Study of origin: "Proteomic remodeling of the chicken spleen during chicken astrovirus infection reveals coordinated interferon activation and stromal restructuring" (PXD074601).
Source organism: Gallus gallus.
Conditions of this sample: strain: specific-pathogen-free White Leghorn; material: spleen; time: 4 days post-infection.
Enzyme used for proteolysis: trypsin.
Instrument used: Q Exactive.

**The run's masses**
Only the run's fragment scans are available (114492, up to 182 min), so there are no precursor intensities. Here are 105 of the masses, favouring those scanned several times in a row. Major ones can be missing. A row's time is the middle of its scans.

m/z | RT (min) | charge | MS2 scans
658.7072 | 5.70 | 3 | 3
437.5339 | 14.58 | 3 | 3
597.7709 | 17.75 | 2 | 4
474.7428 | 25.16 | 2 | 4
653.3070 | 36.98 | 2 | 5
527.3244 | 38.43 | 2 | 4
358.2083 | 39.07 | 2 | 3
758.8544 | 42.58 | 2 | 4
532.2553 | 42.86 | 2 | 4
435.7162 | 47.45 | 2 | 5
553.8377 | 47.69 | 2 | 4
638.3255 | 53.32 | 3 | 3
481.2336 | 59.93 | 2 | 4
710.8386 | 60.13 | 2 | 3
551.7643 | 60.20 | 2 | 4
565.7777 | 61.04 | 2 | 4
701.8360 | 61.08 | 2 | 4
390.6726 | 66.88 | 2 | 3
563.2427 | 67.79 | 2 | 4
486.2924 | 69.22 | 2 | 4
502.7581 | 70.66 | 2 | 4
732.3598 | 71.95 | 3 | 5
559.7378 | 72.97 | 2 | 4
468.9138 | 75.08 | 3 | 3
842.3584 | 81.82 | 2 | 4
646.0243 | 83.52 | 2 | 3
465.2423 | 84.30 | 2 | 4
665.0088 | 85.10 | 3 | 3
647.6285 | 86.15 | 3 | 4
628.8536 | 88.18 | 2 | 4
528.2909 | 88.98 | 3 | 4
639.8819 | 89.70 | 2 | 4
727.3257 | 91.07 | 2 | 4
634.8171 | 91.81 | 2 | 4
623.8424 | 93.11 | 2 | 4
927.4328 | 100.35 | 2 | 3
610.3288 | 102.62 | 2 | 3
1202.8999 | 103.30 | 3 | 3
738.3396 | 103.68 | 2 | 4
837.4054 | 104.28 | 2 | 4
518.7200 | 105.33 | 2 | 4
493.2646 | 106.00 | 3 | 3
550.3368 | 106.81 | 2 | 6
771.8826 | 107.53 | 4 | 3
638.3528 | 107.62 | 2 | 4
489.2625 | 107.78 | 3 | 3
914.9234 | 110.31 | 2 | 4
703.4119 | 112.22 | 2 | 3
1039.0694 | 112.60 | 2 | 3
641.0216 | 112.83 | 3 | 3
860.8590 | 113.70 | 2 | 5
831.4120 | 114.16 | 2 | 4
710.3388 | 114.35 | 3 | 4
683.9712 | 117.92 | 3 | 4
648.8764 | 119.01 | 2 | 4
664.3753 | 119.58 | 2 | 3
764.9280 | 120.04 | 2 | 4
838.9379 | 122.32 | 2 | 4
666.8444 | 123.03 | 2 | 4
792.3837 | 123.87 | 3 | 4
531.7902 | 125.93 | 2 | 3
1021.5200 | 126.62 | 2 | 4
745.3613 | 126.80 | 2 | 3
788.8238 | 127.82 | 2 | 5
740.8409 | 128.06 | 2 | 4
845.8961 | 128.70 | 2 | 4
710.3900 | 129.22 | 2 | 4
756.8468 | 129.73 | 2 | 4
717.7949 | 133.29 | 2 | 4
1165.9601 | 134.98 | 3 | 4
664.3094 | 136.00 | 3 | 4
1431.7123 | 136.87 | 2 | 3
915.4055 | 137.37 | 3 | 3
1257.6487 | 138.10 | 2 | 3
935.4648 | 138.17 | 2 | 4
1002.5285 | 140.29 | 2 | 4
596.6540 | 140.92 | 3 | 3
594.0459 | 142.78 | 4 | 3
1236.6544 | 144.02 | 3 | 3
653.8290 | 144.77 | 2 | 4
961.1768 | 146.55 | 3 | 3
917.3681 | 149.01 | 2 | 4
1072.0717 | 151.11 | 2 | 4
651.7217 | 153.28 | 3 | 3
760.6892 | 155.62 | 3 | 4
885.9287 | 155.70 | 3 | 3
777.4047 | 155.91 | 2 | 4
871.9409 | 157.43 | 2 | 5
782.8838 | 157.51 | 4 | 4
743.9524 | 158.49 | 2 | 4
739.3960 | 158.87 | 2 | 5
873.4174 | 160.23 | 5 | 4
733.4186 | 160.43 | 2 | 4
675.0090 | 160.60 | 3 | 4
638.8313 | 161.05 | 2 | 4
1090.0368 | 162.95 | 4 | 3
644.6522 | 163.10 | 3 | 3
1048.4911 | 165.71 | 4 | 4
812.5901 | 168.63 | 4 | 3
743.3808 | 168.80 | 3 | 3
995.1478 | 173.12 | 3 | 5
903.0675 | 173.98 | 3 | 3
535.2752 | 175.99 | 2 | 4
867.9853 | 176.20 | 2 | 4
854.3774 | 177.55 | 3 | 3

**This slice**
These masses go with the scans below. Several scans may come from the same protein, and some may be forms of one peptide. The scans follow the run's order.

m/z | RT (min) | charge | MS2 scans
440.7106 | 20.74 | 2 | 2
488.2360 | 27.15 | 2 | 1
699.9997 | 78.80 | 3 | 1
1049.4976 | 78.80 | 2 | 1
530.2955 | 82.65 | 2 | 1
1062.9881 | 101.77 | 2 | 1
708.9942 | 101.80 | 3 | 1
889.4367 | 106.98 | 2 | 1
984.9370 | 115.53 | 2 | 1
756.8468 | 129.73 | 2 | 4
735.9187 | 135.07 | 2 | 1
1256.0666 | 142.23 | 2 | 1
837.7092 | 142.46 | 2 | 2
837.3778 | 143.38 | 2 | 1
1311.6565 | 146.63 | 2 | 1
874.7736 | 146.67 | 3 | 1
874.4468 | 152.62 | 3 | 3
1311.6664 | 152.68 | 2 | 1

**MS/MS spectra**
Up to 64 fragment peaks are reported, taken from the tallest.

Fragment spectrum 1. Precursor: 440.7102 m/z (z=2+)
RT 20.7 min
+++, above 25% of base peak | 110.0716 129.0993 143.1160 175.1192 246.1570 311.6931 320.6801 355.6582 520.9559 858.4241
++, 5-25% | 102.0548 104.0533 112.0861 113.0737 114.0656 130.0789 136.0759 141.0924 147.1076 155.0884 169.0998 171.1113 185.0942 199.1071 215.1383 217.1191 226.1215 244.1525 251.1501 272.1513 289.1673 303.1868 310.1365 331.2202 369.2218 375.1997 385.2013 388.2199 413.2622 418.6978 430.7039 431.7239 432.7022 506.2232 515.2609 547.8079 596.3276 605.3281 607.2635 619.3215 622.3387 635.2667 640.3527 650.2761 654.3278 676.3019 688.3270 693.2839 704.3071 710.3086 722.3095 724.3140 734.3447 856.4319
Fragment assignments: none made
Call: unassigned

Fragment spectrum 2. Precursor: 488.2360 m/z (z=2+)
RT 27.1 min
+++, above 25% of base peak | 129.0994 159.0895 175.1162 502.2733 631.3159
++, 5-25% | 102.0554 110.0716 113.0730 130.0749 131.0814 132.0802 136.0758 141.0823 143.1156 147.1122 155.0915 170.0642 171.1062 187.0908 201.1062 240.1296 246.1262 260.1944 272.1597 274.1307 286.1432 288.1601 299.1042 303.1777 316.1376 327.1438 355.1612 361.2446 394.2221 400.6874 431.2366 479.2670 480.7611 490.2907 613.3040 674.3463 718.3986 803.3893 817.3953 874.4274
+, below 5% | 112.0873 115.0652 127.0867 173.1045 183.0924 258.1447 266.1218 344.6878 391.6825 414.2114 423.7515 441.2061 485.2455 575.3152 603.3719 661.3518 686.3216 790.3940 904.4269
Fragment assignments: y1+ 175.1162; y2+ 303.1777; y3+ 431.2366; y4+ 502.2733; y5+ 631.3159; y6+ 817.3953; y7+ 904.4269; y3-NH3+ 414.2114; y4-NH3+ 485.2455; y5-H2O+ 613.3040; y6-NH3++ 400.6874; b3-H2O+ 327.1438; a2+ 131.0814; imm E 102.0554; imm R-NH3 112.0873; imm W 159.0895
Call: ASWEAQQR
Certainty: 99%
Protein: Septin-7 (SEPTIN7, A0A8V0Z8E7)

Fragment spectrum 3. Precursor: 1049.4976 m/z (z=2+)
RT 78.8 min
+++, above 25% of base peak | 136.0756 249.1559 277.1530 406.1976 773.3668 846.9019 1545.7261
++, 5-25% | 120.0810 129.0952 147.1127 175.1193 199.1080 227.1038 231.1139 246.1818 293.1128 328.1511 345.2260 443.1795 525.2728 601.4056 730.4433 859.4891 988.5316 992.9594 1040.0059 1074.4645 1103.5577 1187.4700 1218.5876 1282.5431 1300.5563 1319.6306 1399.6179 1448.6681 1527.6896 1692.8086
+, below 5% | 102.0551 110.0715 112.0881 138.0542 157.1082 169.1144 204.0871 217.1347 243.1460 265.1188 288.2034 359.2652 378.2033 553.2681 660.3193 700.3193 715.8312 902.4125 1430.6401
Fragment assignments: y1+ 147.1127; y2+ 246.1818; y3+ 359.2652; y5+ 601.4056; y6+ 730.4433; y7+ 859.4891; y8+ 988.5316; y9+ 1103.5577; y10+ 1218.5876; y11+ 1319.6306; y11++ 660.3193; y12+ 1448.6681; y13+ 1545.7261; y13++ 773.3668; y14+ 1692.8086; y14++ 846.9019; y16++ 992.9594; b2+ 277.1530; b3+ 406.1976; b4+ 553.2681; y12-H2O++ 715.8312; y15-H2O++ 902.4125; a3+ 378.2033; a4+ 525.2728; int PE-CO 199.1080; int PE 227.1038; int NK 243.1460; int YE-CO 265.1188; int YE 293.1128; int PET 328.1511; int PETD 443.1795; imm E 102.0551; imm F 120.0810; imm Y 136.0756
Call: IYEFPETDDEEENKIVK
Certainty: 99%
Protein: Septin-7 (SEPTIN7, A0A8V0Z8E7)

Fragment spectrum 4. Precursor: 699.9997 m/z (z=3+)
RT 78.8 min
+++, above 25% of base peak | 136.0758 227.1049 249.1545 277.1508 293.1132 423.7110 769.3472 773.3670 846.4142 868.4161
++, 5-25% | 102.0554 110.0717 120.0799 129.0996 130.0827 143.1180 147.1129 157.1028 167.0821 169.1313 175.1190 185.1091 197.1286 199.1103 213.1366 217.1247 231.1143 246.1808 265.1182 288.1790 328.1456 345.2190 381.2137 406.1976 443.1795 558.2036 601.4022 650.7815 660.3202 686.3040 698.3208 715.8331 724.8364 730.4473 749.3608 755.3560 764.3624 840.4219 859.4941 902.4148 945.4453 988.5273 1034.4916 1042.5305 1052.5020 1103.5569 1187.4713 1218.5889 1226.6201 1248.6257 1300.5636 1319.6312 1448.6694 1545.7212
The same neutral mass as scan 3, at another charge and at about the same time. Recurring here: scan 3's y8+, y9+, y10+, y11+, y11++, y12+, y13+ and y13++.
Fragment assignments: y1+ 147.1129; y2+ 246.1808; y5+ 601.4022; y6+ 730.4473; y7+ 859.4941; y8+ 988.5273; y9+ 1103.5569; y10+ 1218.5889; y11+ 1319.6312; y11++ 660.3202; y12+ 1448.6694; y12++ 724.8364; y13+ 1545.7212; y13++ 773.3670; b2+ 277.1508; b3+ 406.1976; y12-H2O++ 715.8331; y13-H2O++ 764.3624; y15-H2O++ 902.4148; int YE-CO 265.1182; int YE 293.1132; int PETD 443.1795; int PETDD 558.2036; imm E 102.0554; imm F 120.0799; imm Y 136.0758
Call: IYEFPETDDEEENKIVK
Certainty: 99%
Protein: Septin-7 (SEPTIN7, A0A8V0Z8E7)
Probably co-isolated: REEGPEAVPSPVPGMTDAVR, charge 3, m/z 698.68; its peaks: y1+ 175.1190; y7+ 749.3608; b7+ 769.3472; y8+ 846.4142; b8+ 868.4161; y10+ 1042.5305; b10+ 1052.5020; y12+ 1226.6201; b12+ 1248.6257

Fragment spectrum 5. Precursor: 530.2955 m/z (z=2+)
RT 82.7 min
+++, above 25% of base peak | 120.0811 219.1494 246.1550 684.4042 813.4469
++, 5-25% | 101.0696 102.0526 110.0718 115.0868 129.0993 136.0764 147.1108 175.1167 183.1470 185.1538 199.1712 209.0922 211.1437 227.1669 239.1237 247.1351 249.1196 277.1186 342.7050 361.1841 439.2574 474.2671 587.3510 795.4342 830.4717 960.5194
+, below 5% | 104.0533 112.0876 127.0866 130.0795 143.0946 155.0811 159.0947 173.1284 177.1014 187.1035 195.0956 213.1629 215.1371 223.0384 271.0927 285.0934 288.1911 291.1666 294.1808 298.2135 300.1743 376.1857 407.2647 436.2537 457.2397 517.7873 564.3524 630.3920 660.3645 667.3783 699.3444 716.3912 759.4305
Fragment assignments: y1+ 175.1167; y2+ 246.1550; y3+ 361.1841; y4+ 474.2671; y5+ 587.3510; y5++ 294.1808; y6+ 684.4042; y6++ 342.7050; y7+ 813.4469; y8+ 960.5194; b3+ 376.1857; y4-NH3+ 457.2397; y6-NH3+ 667.3783; y7-H2O+ 795.4342; a2+ 219.1494; int PI 211.1437; int FE 277.1186; int PIID 439.2574; imm R-NH3 112.0876; imm F 120.0811
Call: VFEPIIDAR
Certainty: 99%
Protein: Ig-like domain-containing protein (LOC396098, A0A8V0XX92)
Probably co-isolated: LLAVEGSVLR, charge 2, m/z 528.82; its peaks: b3+ 298.2135; y6+ 660.3645; y7+ 759.4305; y8+ 830.4717

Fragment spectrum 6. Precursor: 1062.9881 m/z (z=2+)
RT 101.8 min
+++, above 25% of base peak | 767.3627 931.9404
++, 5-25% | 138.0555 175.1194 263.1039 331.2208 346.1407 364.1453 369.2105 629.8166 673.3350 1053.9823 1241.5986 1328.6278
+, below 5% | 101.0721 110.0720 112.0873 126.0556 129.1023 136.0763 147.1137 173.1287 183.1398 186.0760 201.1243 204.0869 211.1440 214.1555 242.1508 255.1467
Fragment assignments: y1+ 175.1194; y2+ 331.2208; y10++ 629.8166; y11++ 673.3350; y13++ 767.3627; y16++ 931.9404; b2+ 263.1039; y10-NH3+ 1241.5986; y11-NH3+ 1328.6278; b3-H2O+ 346.1407; precursor-H2O++ 1053.9823; int TV-CO 173.1287; int TV 201.1243; int PL 211.1440; imm Q 101.0721; imm R-NH3 112.0873
Call: FDTVEGMSPLAQMEEERR
Certainty: 90%
Protein: Septin-7 (SEPTIN7, A0A8V0Z8E7)

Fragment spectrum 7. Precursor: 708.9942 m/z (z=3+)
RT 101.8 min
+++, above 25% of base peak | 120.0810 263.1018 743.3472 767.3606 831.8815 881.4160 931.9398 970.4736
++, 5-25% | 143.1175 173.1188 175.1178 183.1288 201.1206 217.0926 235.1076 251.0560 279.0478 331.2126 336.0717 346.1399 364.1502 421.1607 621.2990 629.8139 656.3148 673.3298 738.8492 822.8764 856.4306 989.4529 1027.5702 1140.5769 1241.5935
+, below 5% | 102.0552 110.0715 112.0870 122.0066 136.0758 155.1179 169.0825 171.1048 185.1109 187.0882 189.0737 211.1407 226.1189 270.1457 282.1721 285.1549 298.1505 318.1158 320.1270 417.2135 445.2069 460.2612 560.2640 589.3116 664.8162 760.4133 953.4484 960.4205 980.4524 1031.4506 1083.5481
The same neutral mass as scan 6, in a different charge state and at about the same time. Shared peaks include that scan's b2+, y1+, y10++, y11++, y13++ and y16++.
Fragment assignments: y1+ 175.1178; y3+ 460.2612; y10++ 629.8139; y11++ 673.3298; y12++ 738.8492; y13++ 767.3606; y14++ 831.8815; y15++ 881.4160; y16++ 931.9398; y17++ 989.4529; b2+ 263.1018; b3+ 364.1502; y7-NH3+ 960.4205; y8-NH3+ 1031.4506; y10-NH3+ 1241.5935; y10-NH3++ 621.2990; y11-NH3++ 664.8162; y14-H2O++ 822.8764; y17-H2O++ 980.4524; b3-H2O+ 346.1399; b4-H2O+ 445.2069; a2+ 235.1076; imm E 102.0552; imm R-NH3 112.0870; imm F 120.0810
Call: FDTVEGMSPLAQMEEERR
Certainty: 99%
Protein: Septin-7 (SEPTIN7, A0A8V0Z8E7)

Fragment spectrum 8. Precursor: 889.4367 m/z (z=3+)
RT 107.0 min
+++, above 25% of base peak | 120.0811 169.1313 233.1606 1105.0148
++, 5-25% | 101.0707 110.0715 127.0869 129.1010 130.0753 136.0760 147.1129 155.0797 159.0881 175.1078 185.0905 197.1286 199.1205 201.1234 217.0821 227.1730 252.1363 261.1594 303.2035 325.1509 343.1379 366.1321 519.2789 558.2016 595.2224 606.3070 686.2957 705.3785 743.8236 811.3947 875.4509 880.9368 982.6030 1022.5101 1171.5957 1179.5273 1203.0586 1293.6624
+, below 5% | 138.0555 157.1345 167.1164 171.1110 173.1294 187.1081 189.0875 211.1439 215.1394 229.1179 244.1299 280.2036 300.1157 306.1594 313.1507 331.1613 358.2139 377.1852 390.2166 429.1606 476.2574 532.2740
Fragment assignments: y1+ 147.1129; y3+ 303.2035; y5+ 519.2789; y6+ 606.3070; y7+ 705.3785; y10+ 1022.5101; y13+ 1293.6624; y21++ 1105.0148; y23++ 1203.0586; b2+ 261.1594; b3+ 358.2139; y1-H2O+ 129.1010; a2+ 233.1606; int PSDE 429.1606; int PSDEE 558.2016; int PSDEEK 686.2957; imm F 120.0811
Call: FIPVPSDEEKDDGITMSVVSSEGVK picked at isotope +1
Certainty: 45%
Other contenders: FLPVPSDEEKDDGITMSVVSSEGVK picked at isotope +1 [45%]
Protein: Ig-like domain-containing protein (LOC396098, A0A8V0XX92)

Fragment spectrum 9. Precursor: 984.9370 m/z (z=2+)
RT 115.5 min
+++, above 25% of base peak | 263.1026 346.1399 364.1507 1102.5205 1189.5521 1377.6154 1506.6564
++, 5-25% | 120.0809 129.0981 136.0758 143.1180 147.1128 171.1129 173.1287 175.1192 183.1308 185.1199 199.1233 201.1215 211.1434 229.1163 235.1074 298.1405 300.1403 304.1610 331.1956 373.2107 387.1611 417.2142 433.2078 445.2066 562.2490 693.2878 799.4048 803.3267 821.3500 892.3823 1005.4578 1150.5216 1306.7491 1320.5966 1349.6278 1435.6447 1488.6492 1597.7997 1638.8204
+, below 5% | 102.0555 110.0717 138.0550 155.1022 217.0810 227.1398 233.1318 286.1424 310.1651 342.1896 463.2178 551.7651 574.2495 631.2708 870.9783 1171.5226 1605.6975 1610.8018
Against scan 7, this peptide measures about 156.10 Da lighter. Recurring here: scan 7's b2+, b3+ and y1+. Shifted by that mass, divided by the ion's charge: that scan's y3+ to 304.1610 (y2+ here), y10++ to 551.7651 (y9++ here).
Fragment assignments: y1+ 175.1192; y2+ 304.1610; y3+ 433.2078; y4+ 562.2490; y5+ 693.2878; y6+ 821.3500; y7+ 892.3823; y8+ 1005.4578; y9+ 1102.5205; y9++ 551.7651; y10+ 1189.5521; y11+ 1320.5966; y12+ 1377.6154; y13+ 1506.6564; b2+ 263.1026; b3+ 364.1507; b4+ 463.2178; y6-H2O+ 803.3267; y13-H2O+ 1488.6492; b3-H2O+ 346.1399; b4-H2O+ 445.2066; b5-H2O+ 574.2495; b6-H2O+ 631.2708; a2+ 235.1074; int TV-CO 173.1287; int TV 201.1215; int PL 211.1434; int DT 217.0810; int VE 229.1163; int VEG 286.1424; imm E 102.0555; imm F 120.0809
Call: FDTVEGMSPLAQMEEER
Certainty: 99%
Protein: Septin-7 (SEPTIN7, A0A8V0Z8E7)

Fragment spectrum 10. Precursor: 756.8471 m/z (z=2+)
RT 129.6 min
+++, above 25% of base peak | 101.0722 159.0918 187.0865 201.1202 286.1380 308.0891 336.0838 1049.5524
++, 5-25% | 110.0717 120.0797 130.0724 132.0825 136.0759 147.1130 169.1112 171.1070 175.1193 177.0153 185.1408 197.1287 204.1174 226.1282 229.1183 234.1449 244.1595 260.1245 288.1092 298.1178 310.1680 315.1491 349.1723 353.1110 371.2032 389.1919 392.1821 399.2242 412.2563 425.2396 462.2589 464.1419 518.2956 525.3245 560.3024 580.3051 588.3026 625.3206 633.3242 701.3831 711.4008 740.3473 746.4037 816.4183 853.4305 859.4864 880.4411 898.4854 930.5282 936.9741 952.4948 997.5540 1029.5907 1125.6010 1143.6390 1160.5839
Fragment assignments: y1+ 147.1130; y2+ 234.1449; y3+ 349.1723; y4+ 462.2589; y5+ 625.3206; y6+ 740.3473; y7+ 853.4305; y8+ 952.4948; y9+ 1049.5524; b2+ 336.0838; b3+ 464.1419; y10-NH3+ 1160.5839; y10-H2O++ 580.3051; a2+ 308.0891; int IDY 392.1821; int PVID 425.2396; int PVIDY 588.3026; int PVIDYI 701.3831; imm Q 101.0722; imm Y 136.0759; imm W 159.0918
Call: C[+45.9877]WQPVIDYIDSK
Certainty: 99%
Protein: Septin-7 (SEPTIN7, A0A8V0Z8E7)

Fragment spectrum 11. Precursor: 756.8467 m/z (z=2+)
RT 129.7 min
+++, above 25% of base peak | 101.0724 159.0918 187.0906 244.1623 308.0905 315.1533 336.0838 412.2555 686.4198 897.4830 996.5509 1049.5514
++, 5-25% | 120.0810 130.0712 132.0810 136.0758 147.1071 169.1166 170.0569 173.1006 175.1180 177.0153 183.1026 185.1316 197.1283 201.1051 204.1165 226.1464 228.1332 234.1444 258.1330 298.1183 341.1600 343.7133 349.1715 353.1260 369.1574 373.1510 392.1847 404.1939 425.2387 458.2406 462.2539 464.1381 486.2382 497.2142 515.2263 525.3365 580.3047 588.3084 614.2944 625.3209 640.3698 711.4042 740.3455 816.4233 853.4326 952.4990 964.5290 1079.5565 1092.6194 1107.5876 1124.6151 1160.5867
The same precursor as scan 10 and at about the same time. Shared peaks include scan 10's y2+, y3+, y4+, y5+, y6+, y7+, y8+ and y9+.
Fragment assignments: y2+ 234.1444; y3+ 349.1715; y4+ 462.2539; y5+ 625.3209; y6+ 740.3455; y7+ 853.4326; y8+ 952.4990; y9+ 1049.5514; b2+ 336.0838; b3+ 464.1381; y10-NH3+ 1160.5867; y10-H2O++ 580.3047; a2+ 308.0905; int IDY 392.1847; int PVID 425.2387; imm Q 101.0724; imm Y 136.0758; imm W 159.0918
Call: C[+45.9877]WQPVIDYIDSK
Certainty: 99%
Protein: Septin-7 (SEPTIN7, A0A8V0Z8E7)

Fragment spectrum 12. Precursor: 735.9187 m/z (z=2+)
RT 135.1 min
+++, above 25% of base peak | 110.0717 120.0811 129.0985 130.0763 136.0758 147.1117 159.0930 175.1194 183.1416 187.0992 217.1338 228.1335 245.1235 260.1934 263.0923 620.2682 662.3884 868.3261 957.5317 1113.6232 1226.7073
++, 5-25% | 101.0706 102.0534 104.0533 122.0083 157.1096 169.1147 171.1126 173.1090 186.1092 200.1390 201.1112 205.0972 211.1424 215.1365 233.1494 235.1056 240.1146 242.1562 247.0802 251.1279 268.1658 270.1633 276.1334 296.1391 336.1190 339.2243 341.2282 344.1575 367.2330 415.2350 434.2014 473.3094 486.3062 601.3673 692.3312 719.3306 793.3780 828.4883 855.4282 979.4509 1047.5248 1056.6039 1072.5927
Fragment assignments: y1+ 147.1117; y2+ 260.1934; y4+ 473.3094; y5+ 601.3673; y7+ 828.4883; y8+ 957.5317; y9+ 1056.6039; y10+ 1113.6232; y11+ 1226.7073; y12++ 662.3884; b4+ 415.2350; a2+ 217.1338; int PLG 268.1658; int PLGV 367.2330; imm Q 101.0706; imm E 102.0534; imm F 120.0811
Call: FPLGVENLQNVLK
Certainty: 99%
Protein: Ig-like domain-containing protein (LOC396098, A0A8V0XX92)

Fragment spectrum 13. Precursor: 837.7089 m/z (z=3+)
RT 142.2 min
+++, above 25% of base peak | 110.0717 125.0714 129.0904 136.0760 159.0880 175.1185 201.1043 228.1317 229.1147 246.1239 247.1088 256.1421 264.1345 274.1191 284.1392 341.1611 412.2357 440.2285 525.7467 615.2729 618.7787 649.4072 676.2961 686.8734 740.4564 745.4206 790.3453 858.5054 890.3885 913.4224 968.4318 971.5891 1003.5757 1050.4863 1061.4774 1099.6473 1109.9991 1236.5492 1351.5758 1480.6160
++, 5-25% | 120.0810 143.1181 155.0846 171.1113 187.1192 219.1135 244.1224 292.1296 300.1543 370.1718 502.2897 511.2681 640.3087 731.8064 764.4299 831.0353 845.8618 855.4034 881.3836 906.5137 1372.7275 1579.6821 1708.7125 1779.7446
Fragment assignments: y1+ 175.1185; y5+ 649.4072; y6+ 764.4299; y7+ 913.4224; y8+ 1050.4863; y8++ 525.7467; y10+ 1236.5492; y10++ 618.7787; y11+ 1351.5758; y11++ 676.2961; y12+ 1480.6160; y13+ 1579.6821; y13++ 790.3453; y14+ 1708.7125; y15+ 1779.7446; y15++ 890.3885; y17++ 968.4318; y18++ 1061.4774; y19++ 1109.9991; b2+ 292.1296; y12-H2O++ 731.8064; y14-H2O++ 845.8618; y15-H2O++ 881.3836; b2-H2O+ 274.1191; a2+ 264.1345; int VA-CO 143.1181; int VA 171.1113; int PW-CO 256.1421; int PW 284.1392; int VAE 300.1543; int PWG 341.1611; int PWGV 440.2285; int PWGVA 511.2681; int PWGVAE 640.3087; imm H 110.0717; imm F 120.0810; imm Y 136.0760
Call: QYPWGVAEVEN[+0.9840]GEHC[+45.9877]DFTILR picked at isotope +1
Certainty: 90%
Protein: Septin-7 (SEPTIN7, A0A8V0Z8E7)

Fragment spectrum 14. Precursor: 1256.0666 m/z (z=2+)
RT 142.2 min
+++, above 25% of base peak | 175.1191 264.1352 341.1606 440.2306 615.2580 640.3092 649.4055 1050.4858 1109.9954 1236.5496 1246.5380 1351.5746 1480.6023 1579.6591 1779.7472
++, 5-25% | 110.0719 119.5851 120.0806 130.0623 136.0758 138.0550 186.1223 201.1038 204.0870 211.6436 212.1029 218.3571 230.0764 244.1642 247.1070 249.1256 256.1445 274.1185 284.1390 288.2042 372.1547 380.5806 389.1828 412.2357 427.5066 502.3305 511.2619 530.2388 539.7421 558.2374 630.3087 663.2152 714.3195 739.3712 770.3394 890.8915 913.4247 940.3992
Fragment assignments: y1+ 175.1191; y2+ 288.2042; y4+ 502.3305; y5+ 649.4055; y7+ 913.4247; y8+ 1050.4858; y10+ 1236.5496; y11+ 1351.5746; y12+ 1480.6023; y13+ 1579.6591; y15+ 1779.7472; y19++ 1109.9954; b3+ 389.1828; b2-H2O+ 274.1185; b3-NH3+ 372.1547; b4-NH3+ 558.2374; b5-NH3+ 615.2580; b6-NH3+ 714.3195; a2+ 264.1352; precursor-H2O++ 1246.5380; int PW-CO 256.1445; int PW 284.1390; int PWG 341.1606; int PWGV 440.2306; int PWGVA 511.2619; int PWGVAE 640.3092; imm H 110.0719; imm F 120.0806; imm Y 136.0758
Call: QYPWGVAEVEN[+0.9840]GEHC[+45.9877]DFTILR picked at isotope +1
Certainty: 90%
Protein: Septin-7 (SEPTIN7, A0A8V0Z8E7)

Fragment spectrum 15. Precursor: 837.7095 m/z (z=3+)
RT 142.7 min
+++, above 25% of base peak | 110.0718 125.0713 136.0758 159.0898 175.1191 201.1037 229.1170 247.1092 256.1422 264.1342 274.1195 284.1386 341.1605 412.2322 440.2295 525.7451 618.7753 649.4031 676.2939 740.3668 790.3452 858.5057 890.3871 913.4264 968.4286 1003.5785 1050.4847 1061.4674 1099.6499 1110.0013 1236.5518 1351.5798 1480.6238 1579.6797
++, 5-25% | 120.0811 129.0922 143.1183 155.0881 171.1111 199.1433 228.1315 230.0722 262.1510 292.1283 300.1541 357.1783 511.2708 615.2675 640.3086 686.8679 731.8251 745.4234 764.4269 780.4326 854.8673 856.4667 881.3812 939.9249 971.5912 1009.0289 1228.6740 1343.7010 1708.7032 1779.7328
Fragment assignments: y1+ 175.1191; y5+ 649.4031; y6+ 764.4269; y7+ 913.4264; y8+ 1050.4847; y8++ 525.7451; y10+ 1236.5518; y10++ 618.7753; y11+ 1351.5798; y11++ 676.2939; y12+ 1480.6238; y13+ 1579.6797; y13++ 790.3452; y14+ 1708.7032; y14++ 854.8673; y15++ 890.3871; y16++ 939.9249; y17++ 968.4286; y18++ 1061.4674; y19++ 1110.0013; b2+ 292.1283; y15-H2O++ 881.3812; b2-H2O+ 274.1195; a2+ 264.1342; int VA-CO 143.1183; int VA 171.1111; int EV 229.1170; int PW-CO 256.1422; int PW 284.1386; int VAE 300.1541; int PWG 341.1605; int GVAE 357.1783; int PWGV 440.2295; int PWGVAE 640.3086; imm H 110.0718; imm F 120.0811; imm Y 136.0758; imm W 159.0898
Call: QYPWGVAEVEN[+0.9840]GEHC[+45.9877]DFTILR picked at isotope +1
Certainty: 90%
Protein: Septin-7 (SEPTIN7, A0A8V0Z8E7)

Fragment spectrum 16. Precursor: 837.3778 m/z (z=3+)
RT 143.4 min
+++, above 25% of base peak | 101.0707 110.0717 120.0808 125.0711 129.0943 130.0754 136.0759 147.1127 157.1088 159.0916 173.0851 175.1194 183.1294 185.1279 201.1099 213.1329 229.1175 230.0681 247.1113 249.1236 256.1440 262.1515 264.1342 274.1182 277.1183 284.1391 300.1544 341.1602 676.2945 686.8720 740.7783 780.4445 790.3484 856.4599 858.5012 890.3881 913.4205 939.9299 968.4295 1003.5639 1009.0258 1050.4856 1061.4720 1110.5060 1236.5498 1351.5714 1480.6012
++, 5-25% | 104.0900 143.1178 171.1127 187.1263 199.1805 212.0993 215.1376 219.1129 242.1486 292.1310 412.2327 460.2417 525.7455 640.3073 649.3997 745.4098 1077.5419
Fragment assignments: y1+ 175.1194; y5+ 649.3997; y7+ 913.4205; y8+ 1050.4856; y8++ 525.7455; y10+ 1236.5498; y11+ 1351.5714; y11++ 676.2945; y12+ 1480.6012; y13++ 790.3484; y15++ 890.3881; y16++ 939.9299; y17++ 968.4295; y18++ 1061.4720; b2+ 292.1310; y1-H2O+ 157.1088; b2-H2O+ 274.1182; a1+ 101.0707; a2+ 264.1342; int VA-CO 143.1178; int VA 171.1127; int TI 215.1376; int EV 229.1175; int FT 249.1236; int PW-CO 256.1440; int PW 284.1391; int VAE 300.1544; int PWG 341.1602; int PWGVAE 640.3073; imm H 110.0717; imm F 120.0808; imm Y 136.0759; imm W 159.0916
Call: QYPWGVAEVEN[+0.9840]GEHC[+45.9877]DFTILR
Certainty: 99%
Protein: Septin-7 (SEPTIN7, A0A8V0Z8E7)

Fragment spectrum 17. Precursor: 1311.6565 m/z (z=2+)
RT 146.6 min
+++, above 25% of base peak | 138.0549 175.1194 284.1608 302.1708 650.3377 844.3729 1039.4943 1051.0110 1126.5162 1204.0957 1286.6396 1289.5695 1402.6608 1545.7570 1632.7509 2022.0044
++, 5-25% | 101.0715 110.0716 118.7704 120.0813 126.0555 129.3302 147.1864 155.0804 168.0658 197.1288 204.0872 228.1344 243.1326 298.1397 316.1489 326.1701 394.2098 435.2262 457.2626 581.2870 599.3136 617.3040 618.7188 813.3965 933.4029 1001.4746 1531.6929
Fragment assignments: y1+ 175.1194; y6+ 650.3377; y7+ 813.3965; y9+ 1039.4943; y10+ 1126.5162; y11+ 1289.5695; y12+ 1402.6608; y13+ 1531.6929; y14+ 1632.7509; b3+ 302.1708; b6+ 617.3040; b3-H2O+ 284.1608; b6-H2O+ 599.3136; int PG 155.0804; int EL 243.1326; int IN[+0.9840]S-H2O 298.1397; int IN[+0.9840]S 316.1489; int LTEL 457.2626; imm H 110.0716; imm F 120.0813
Call: STLIN[+0.9840]SLFLTELYSPEYPGPSHR
Certainty: 90%
Protein: Septin-7 (SEPTIN7, A0A8V0Z8E7)

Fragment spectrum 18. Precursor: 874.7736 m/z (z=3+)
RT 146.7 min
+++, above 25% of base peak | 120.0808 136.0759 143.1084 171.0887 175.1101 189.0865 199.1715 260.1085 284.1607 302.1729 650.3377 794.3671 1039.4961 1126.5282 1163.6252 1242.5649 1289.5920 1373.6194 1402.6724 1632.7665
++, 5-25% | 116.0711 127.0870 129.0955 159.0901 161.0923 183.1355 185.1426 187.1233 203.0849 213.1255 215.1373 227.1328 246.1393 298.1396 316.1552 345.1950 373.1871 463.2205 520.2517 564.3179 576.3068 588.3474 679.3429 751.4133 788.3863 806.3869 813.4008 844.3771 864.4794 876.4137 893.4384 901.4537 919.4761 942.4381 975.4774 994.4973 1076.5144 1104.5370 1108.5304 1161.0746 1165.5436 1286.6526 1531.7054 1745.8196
The same neutral mass as scan 17, in a different charge state and at about the same time. The peaks in common include that scan's y6+, y7+, y9+, y10+, y11+, y12+, y13+ and y14+.
Fragment assignments: y6+ 650.3377; y7+ 813.4008; y8+ 942.4381; y9+ 1039.4961; y9++ 520.2517; y10+ 1126.5282; y11+ 1289.5920; y12+ 1402.6724; y13+ 1531.7054; y14+ 1632.7665; y19++ 1104.5370; y20++ 1161.0746; b2+ 189.0865; b3+ 302.1729; y10-H2O+ 1108.5304; y17-H2O++ 994.4973; b3-H2O+ 284.1607; a2+ 161.0923; int TL 215.1373; int N[+0.9840]SLF 463.2205; imm F 120.0808; imm Y 136.0759
Call: STLIN[+0.9840]SLFLTELYSPEYPGPSHR
Certainty: 95%
Protein: Septin-7 (SEPTIN7, A0A8V0Z8E7)

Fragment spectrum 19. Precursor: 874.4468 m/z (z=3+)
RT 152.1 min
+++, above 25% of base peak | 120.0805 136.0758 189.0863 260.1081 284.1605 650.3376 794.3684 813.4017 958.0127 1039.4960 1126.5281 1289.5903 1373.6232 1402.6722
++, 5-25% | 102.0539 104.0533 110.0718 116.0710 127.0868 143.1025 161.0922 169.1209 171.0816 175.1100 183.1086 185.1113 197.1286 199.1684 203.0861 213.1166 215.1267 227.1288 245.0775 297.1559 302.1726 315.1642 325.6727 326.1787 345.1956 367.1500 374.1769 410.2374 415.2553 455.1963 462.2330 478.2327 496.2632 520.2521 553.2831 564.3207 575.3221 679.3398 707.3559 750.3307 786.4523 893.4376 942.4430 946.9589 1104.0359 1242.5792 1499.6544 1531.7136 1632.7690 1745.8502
Compared with scan 17, the neutral mass is about 0.98 Da lighter. Recurring here: scan 17's y6+, y7+, y9+, y10+, y11+, y12+, y13+ and y14+.
Fragment assignments: y4+ 496.2632; y5+ 553.2831; y6+ 650.3376; y6++ 325.6727; y7+ 813.4017; y8+ 942.4430; y9+ 1039.4960; y9++ 520.2521; y10+ 1126.5281; y11+ 1289.5903; y12+ 1402.6722; y13+ 1531.7136; y14+ 1632.7690; y15+ 1745.8502; y16++ 946.9589; y19++ 1104.0359; b2+ 189.0863; b3+ 302.1726; b4+ 415.2553; b3-H2O+ 284.1605; a2+ 161.0922; int INS-H2O 297.1559; int INS 315.1642; int NSLF 462.2330; imm E 102.0539; imm H 110.0718; imm F 120.0805; imm Y 136.0758
Call: STLINSLFLTELYSPEYPGPSHR
Certainty: 99%
Protein: Septin-7 (SEPTIN7, A0A8V0Z8E7)

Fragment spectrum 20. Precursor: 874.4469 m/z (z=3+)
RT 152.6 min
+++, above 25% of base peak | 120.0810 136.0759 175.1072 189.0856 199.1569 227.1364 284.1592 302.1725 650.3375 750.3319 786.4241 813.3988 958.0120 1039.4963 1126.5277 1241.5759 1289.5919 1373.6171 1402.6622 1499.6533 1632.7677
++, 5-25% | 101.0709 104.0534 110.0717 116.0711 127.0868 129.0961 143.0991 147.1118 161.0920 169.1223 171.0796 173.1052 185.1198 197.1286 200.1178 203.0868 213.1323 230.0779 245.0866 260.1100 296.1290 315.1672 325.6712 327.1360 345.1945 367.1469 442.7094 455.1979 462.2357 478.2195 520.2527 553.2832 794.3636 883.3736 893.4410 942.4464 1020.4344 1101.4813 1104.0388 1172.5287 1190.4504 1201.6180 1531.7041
The same precursor as scan 19. The peaks in common include scan 19's y9+, y9++, y10+, y11+, y12+, y13+, y14+ and y19++.
Fragment assignments: y5+ 553.2832; y6+ 650.3375; y6++ 325.6712; y7+ 813.3988; y8+ 942.4464; y9+ 1039.4963; y9++ 520.2527; y10+ 1126.5277; y11+ 1289.5919; y12+ 1402.6622; y13+ 1531.7041; y14+ 1632.7677; y19++ 1104.0388; b2+ 189.0856; b3+ 302.1725; b2-H2O+ 171.0796; b3-H2O+ 284.1592; a2+ 161.0920; int INS 315.1672; int NSLF 462.2357; imm H 110.0717; imm F 120.0810; imm Y 136.0759
Call: STLINSLFLTELYSPEYPGPSHR
Certainty: 99%
Protein: Septin-7 (SEPTIN7, A0A8V0Z8E7)

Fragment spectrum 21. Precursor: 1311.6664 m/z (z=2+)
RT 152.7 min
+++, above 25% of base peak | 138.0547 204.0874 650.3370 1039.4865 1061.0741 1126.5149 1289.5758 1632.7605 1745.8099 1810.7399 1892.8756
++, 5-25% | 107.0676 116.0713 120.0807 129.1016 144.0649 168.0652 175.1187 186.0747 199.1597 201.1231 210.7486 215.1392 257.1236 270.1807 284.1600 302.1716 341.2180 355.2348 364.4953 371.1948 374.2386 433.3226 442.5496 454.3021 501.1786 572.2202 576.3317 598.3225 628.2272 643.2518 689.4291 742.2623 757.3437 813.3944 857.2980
Fragment assignments: y1+ 175.1187; y6+ 650.3370; y7+ 813.3944; y9+ 1039.4865; y10+ 1126.5149; y11+ 1289.5758; y14+ 1632.7605; y15+ 1745.8099; y16+ 1892.8756; b3+ 302.1716; y13-H2O++ 757.3437; b3-H2O+ 284.1600; b6-H2O+ 598.3225; int LIN 341.2180; imm F 120.0807
Call: STLINSLFLTELYSPEYPGPSHR picked at isotope +1
Certainty: 90%
Protein: Septin-7 (SEPTIN7, A0A8V0Z8E7)

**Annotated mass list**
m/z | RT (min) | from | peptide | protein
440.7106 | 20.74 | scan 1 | unassigned | -
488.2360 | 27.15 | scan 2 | ASWEAQQR | SEPTIN7
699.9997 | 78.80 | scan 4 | IYEFPETDDEEENKIVK | SEPTIN7
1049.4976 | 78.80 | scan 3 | IYEFPETDDEEENKIVK | SEPTIN7
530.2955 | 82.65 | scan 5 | VFEPIIDAR | Ig-like domain-containing protein (A0A8V0XX92)
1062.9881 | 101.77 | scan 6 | FDTVEGMSPLAQMEEERR | SEPTIN7
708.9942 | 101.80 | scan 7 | FDTVEGMSPLAQMEEERR | SEPTIN7
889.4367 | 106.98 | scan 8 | FIPVPSDEEKDDGITMSVVSSEGVK picked at isotope +1 (I or L uncertain) | Ig-like domain-containing protein (A0A8V0XX92)
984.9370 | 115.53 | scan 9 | FDTVEGMSPLAQMEEER | SEPTIN7
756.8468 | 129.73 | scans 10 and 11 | C[+45.9877]WQPVIDYIDSK | SEPTIN7
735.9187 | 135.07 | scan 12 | FPLGVENLQNVLK | Ig-like domain-containing protein (A0A8V0XX92)
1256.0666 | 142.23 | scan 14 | QYPWGVAEVEN[+0.9840]GEHC[+45.9877]DFTILR picked at isotope +1 | SEPTIN7
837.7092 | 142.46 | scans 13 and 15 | QYPWGVAEVEN[+0.9840]GEHC[+45.9877]DFTILR picked at isotope +1 | SEPTIN7
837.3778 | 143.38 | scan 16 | QYPWGVAEVEN[+0.9840]GEHC[+45.9877]DFTILR | SEPTIN7
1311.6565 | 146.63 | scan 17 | STLIN[+0.9840]SLFLTELYSPEYPGPSHR | SEPTIN7
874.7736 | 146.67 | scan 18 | STLIN[+0.9840]SLFLTELYSPEYPGPSHR | SEPTIN7
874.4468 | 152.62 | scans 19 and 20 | STLINSLFLTELYSPEYPGPSHR | SEPTIN7
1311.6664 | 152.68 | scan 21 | STLINSLFLTELYSPEYPGPSHR picked at isotope +1 | SEPTIN7

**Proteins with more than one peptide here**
- Scans 2, 3, 4, 6, 7, 9, 10, 11, 13, 14, 15, 16, 17, 18, 19, 20 and 21: 7 peptides of Septin-7 (SEPTIN7, A0A8V0Z8E7). These scans cover residues 134-156, 196-207, 292-308, 336-356, 404-421 and 486-493 of its 514 residues.
- Scans 5, 8 and 12: 3 peptides of Ig-like domain-containing protein (LOC396098, A0A8V0XX92). These scans cover residues 59-71, 135-143 and 260-284 of its 358 residues.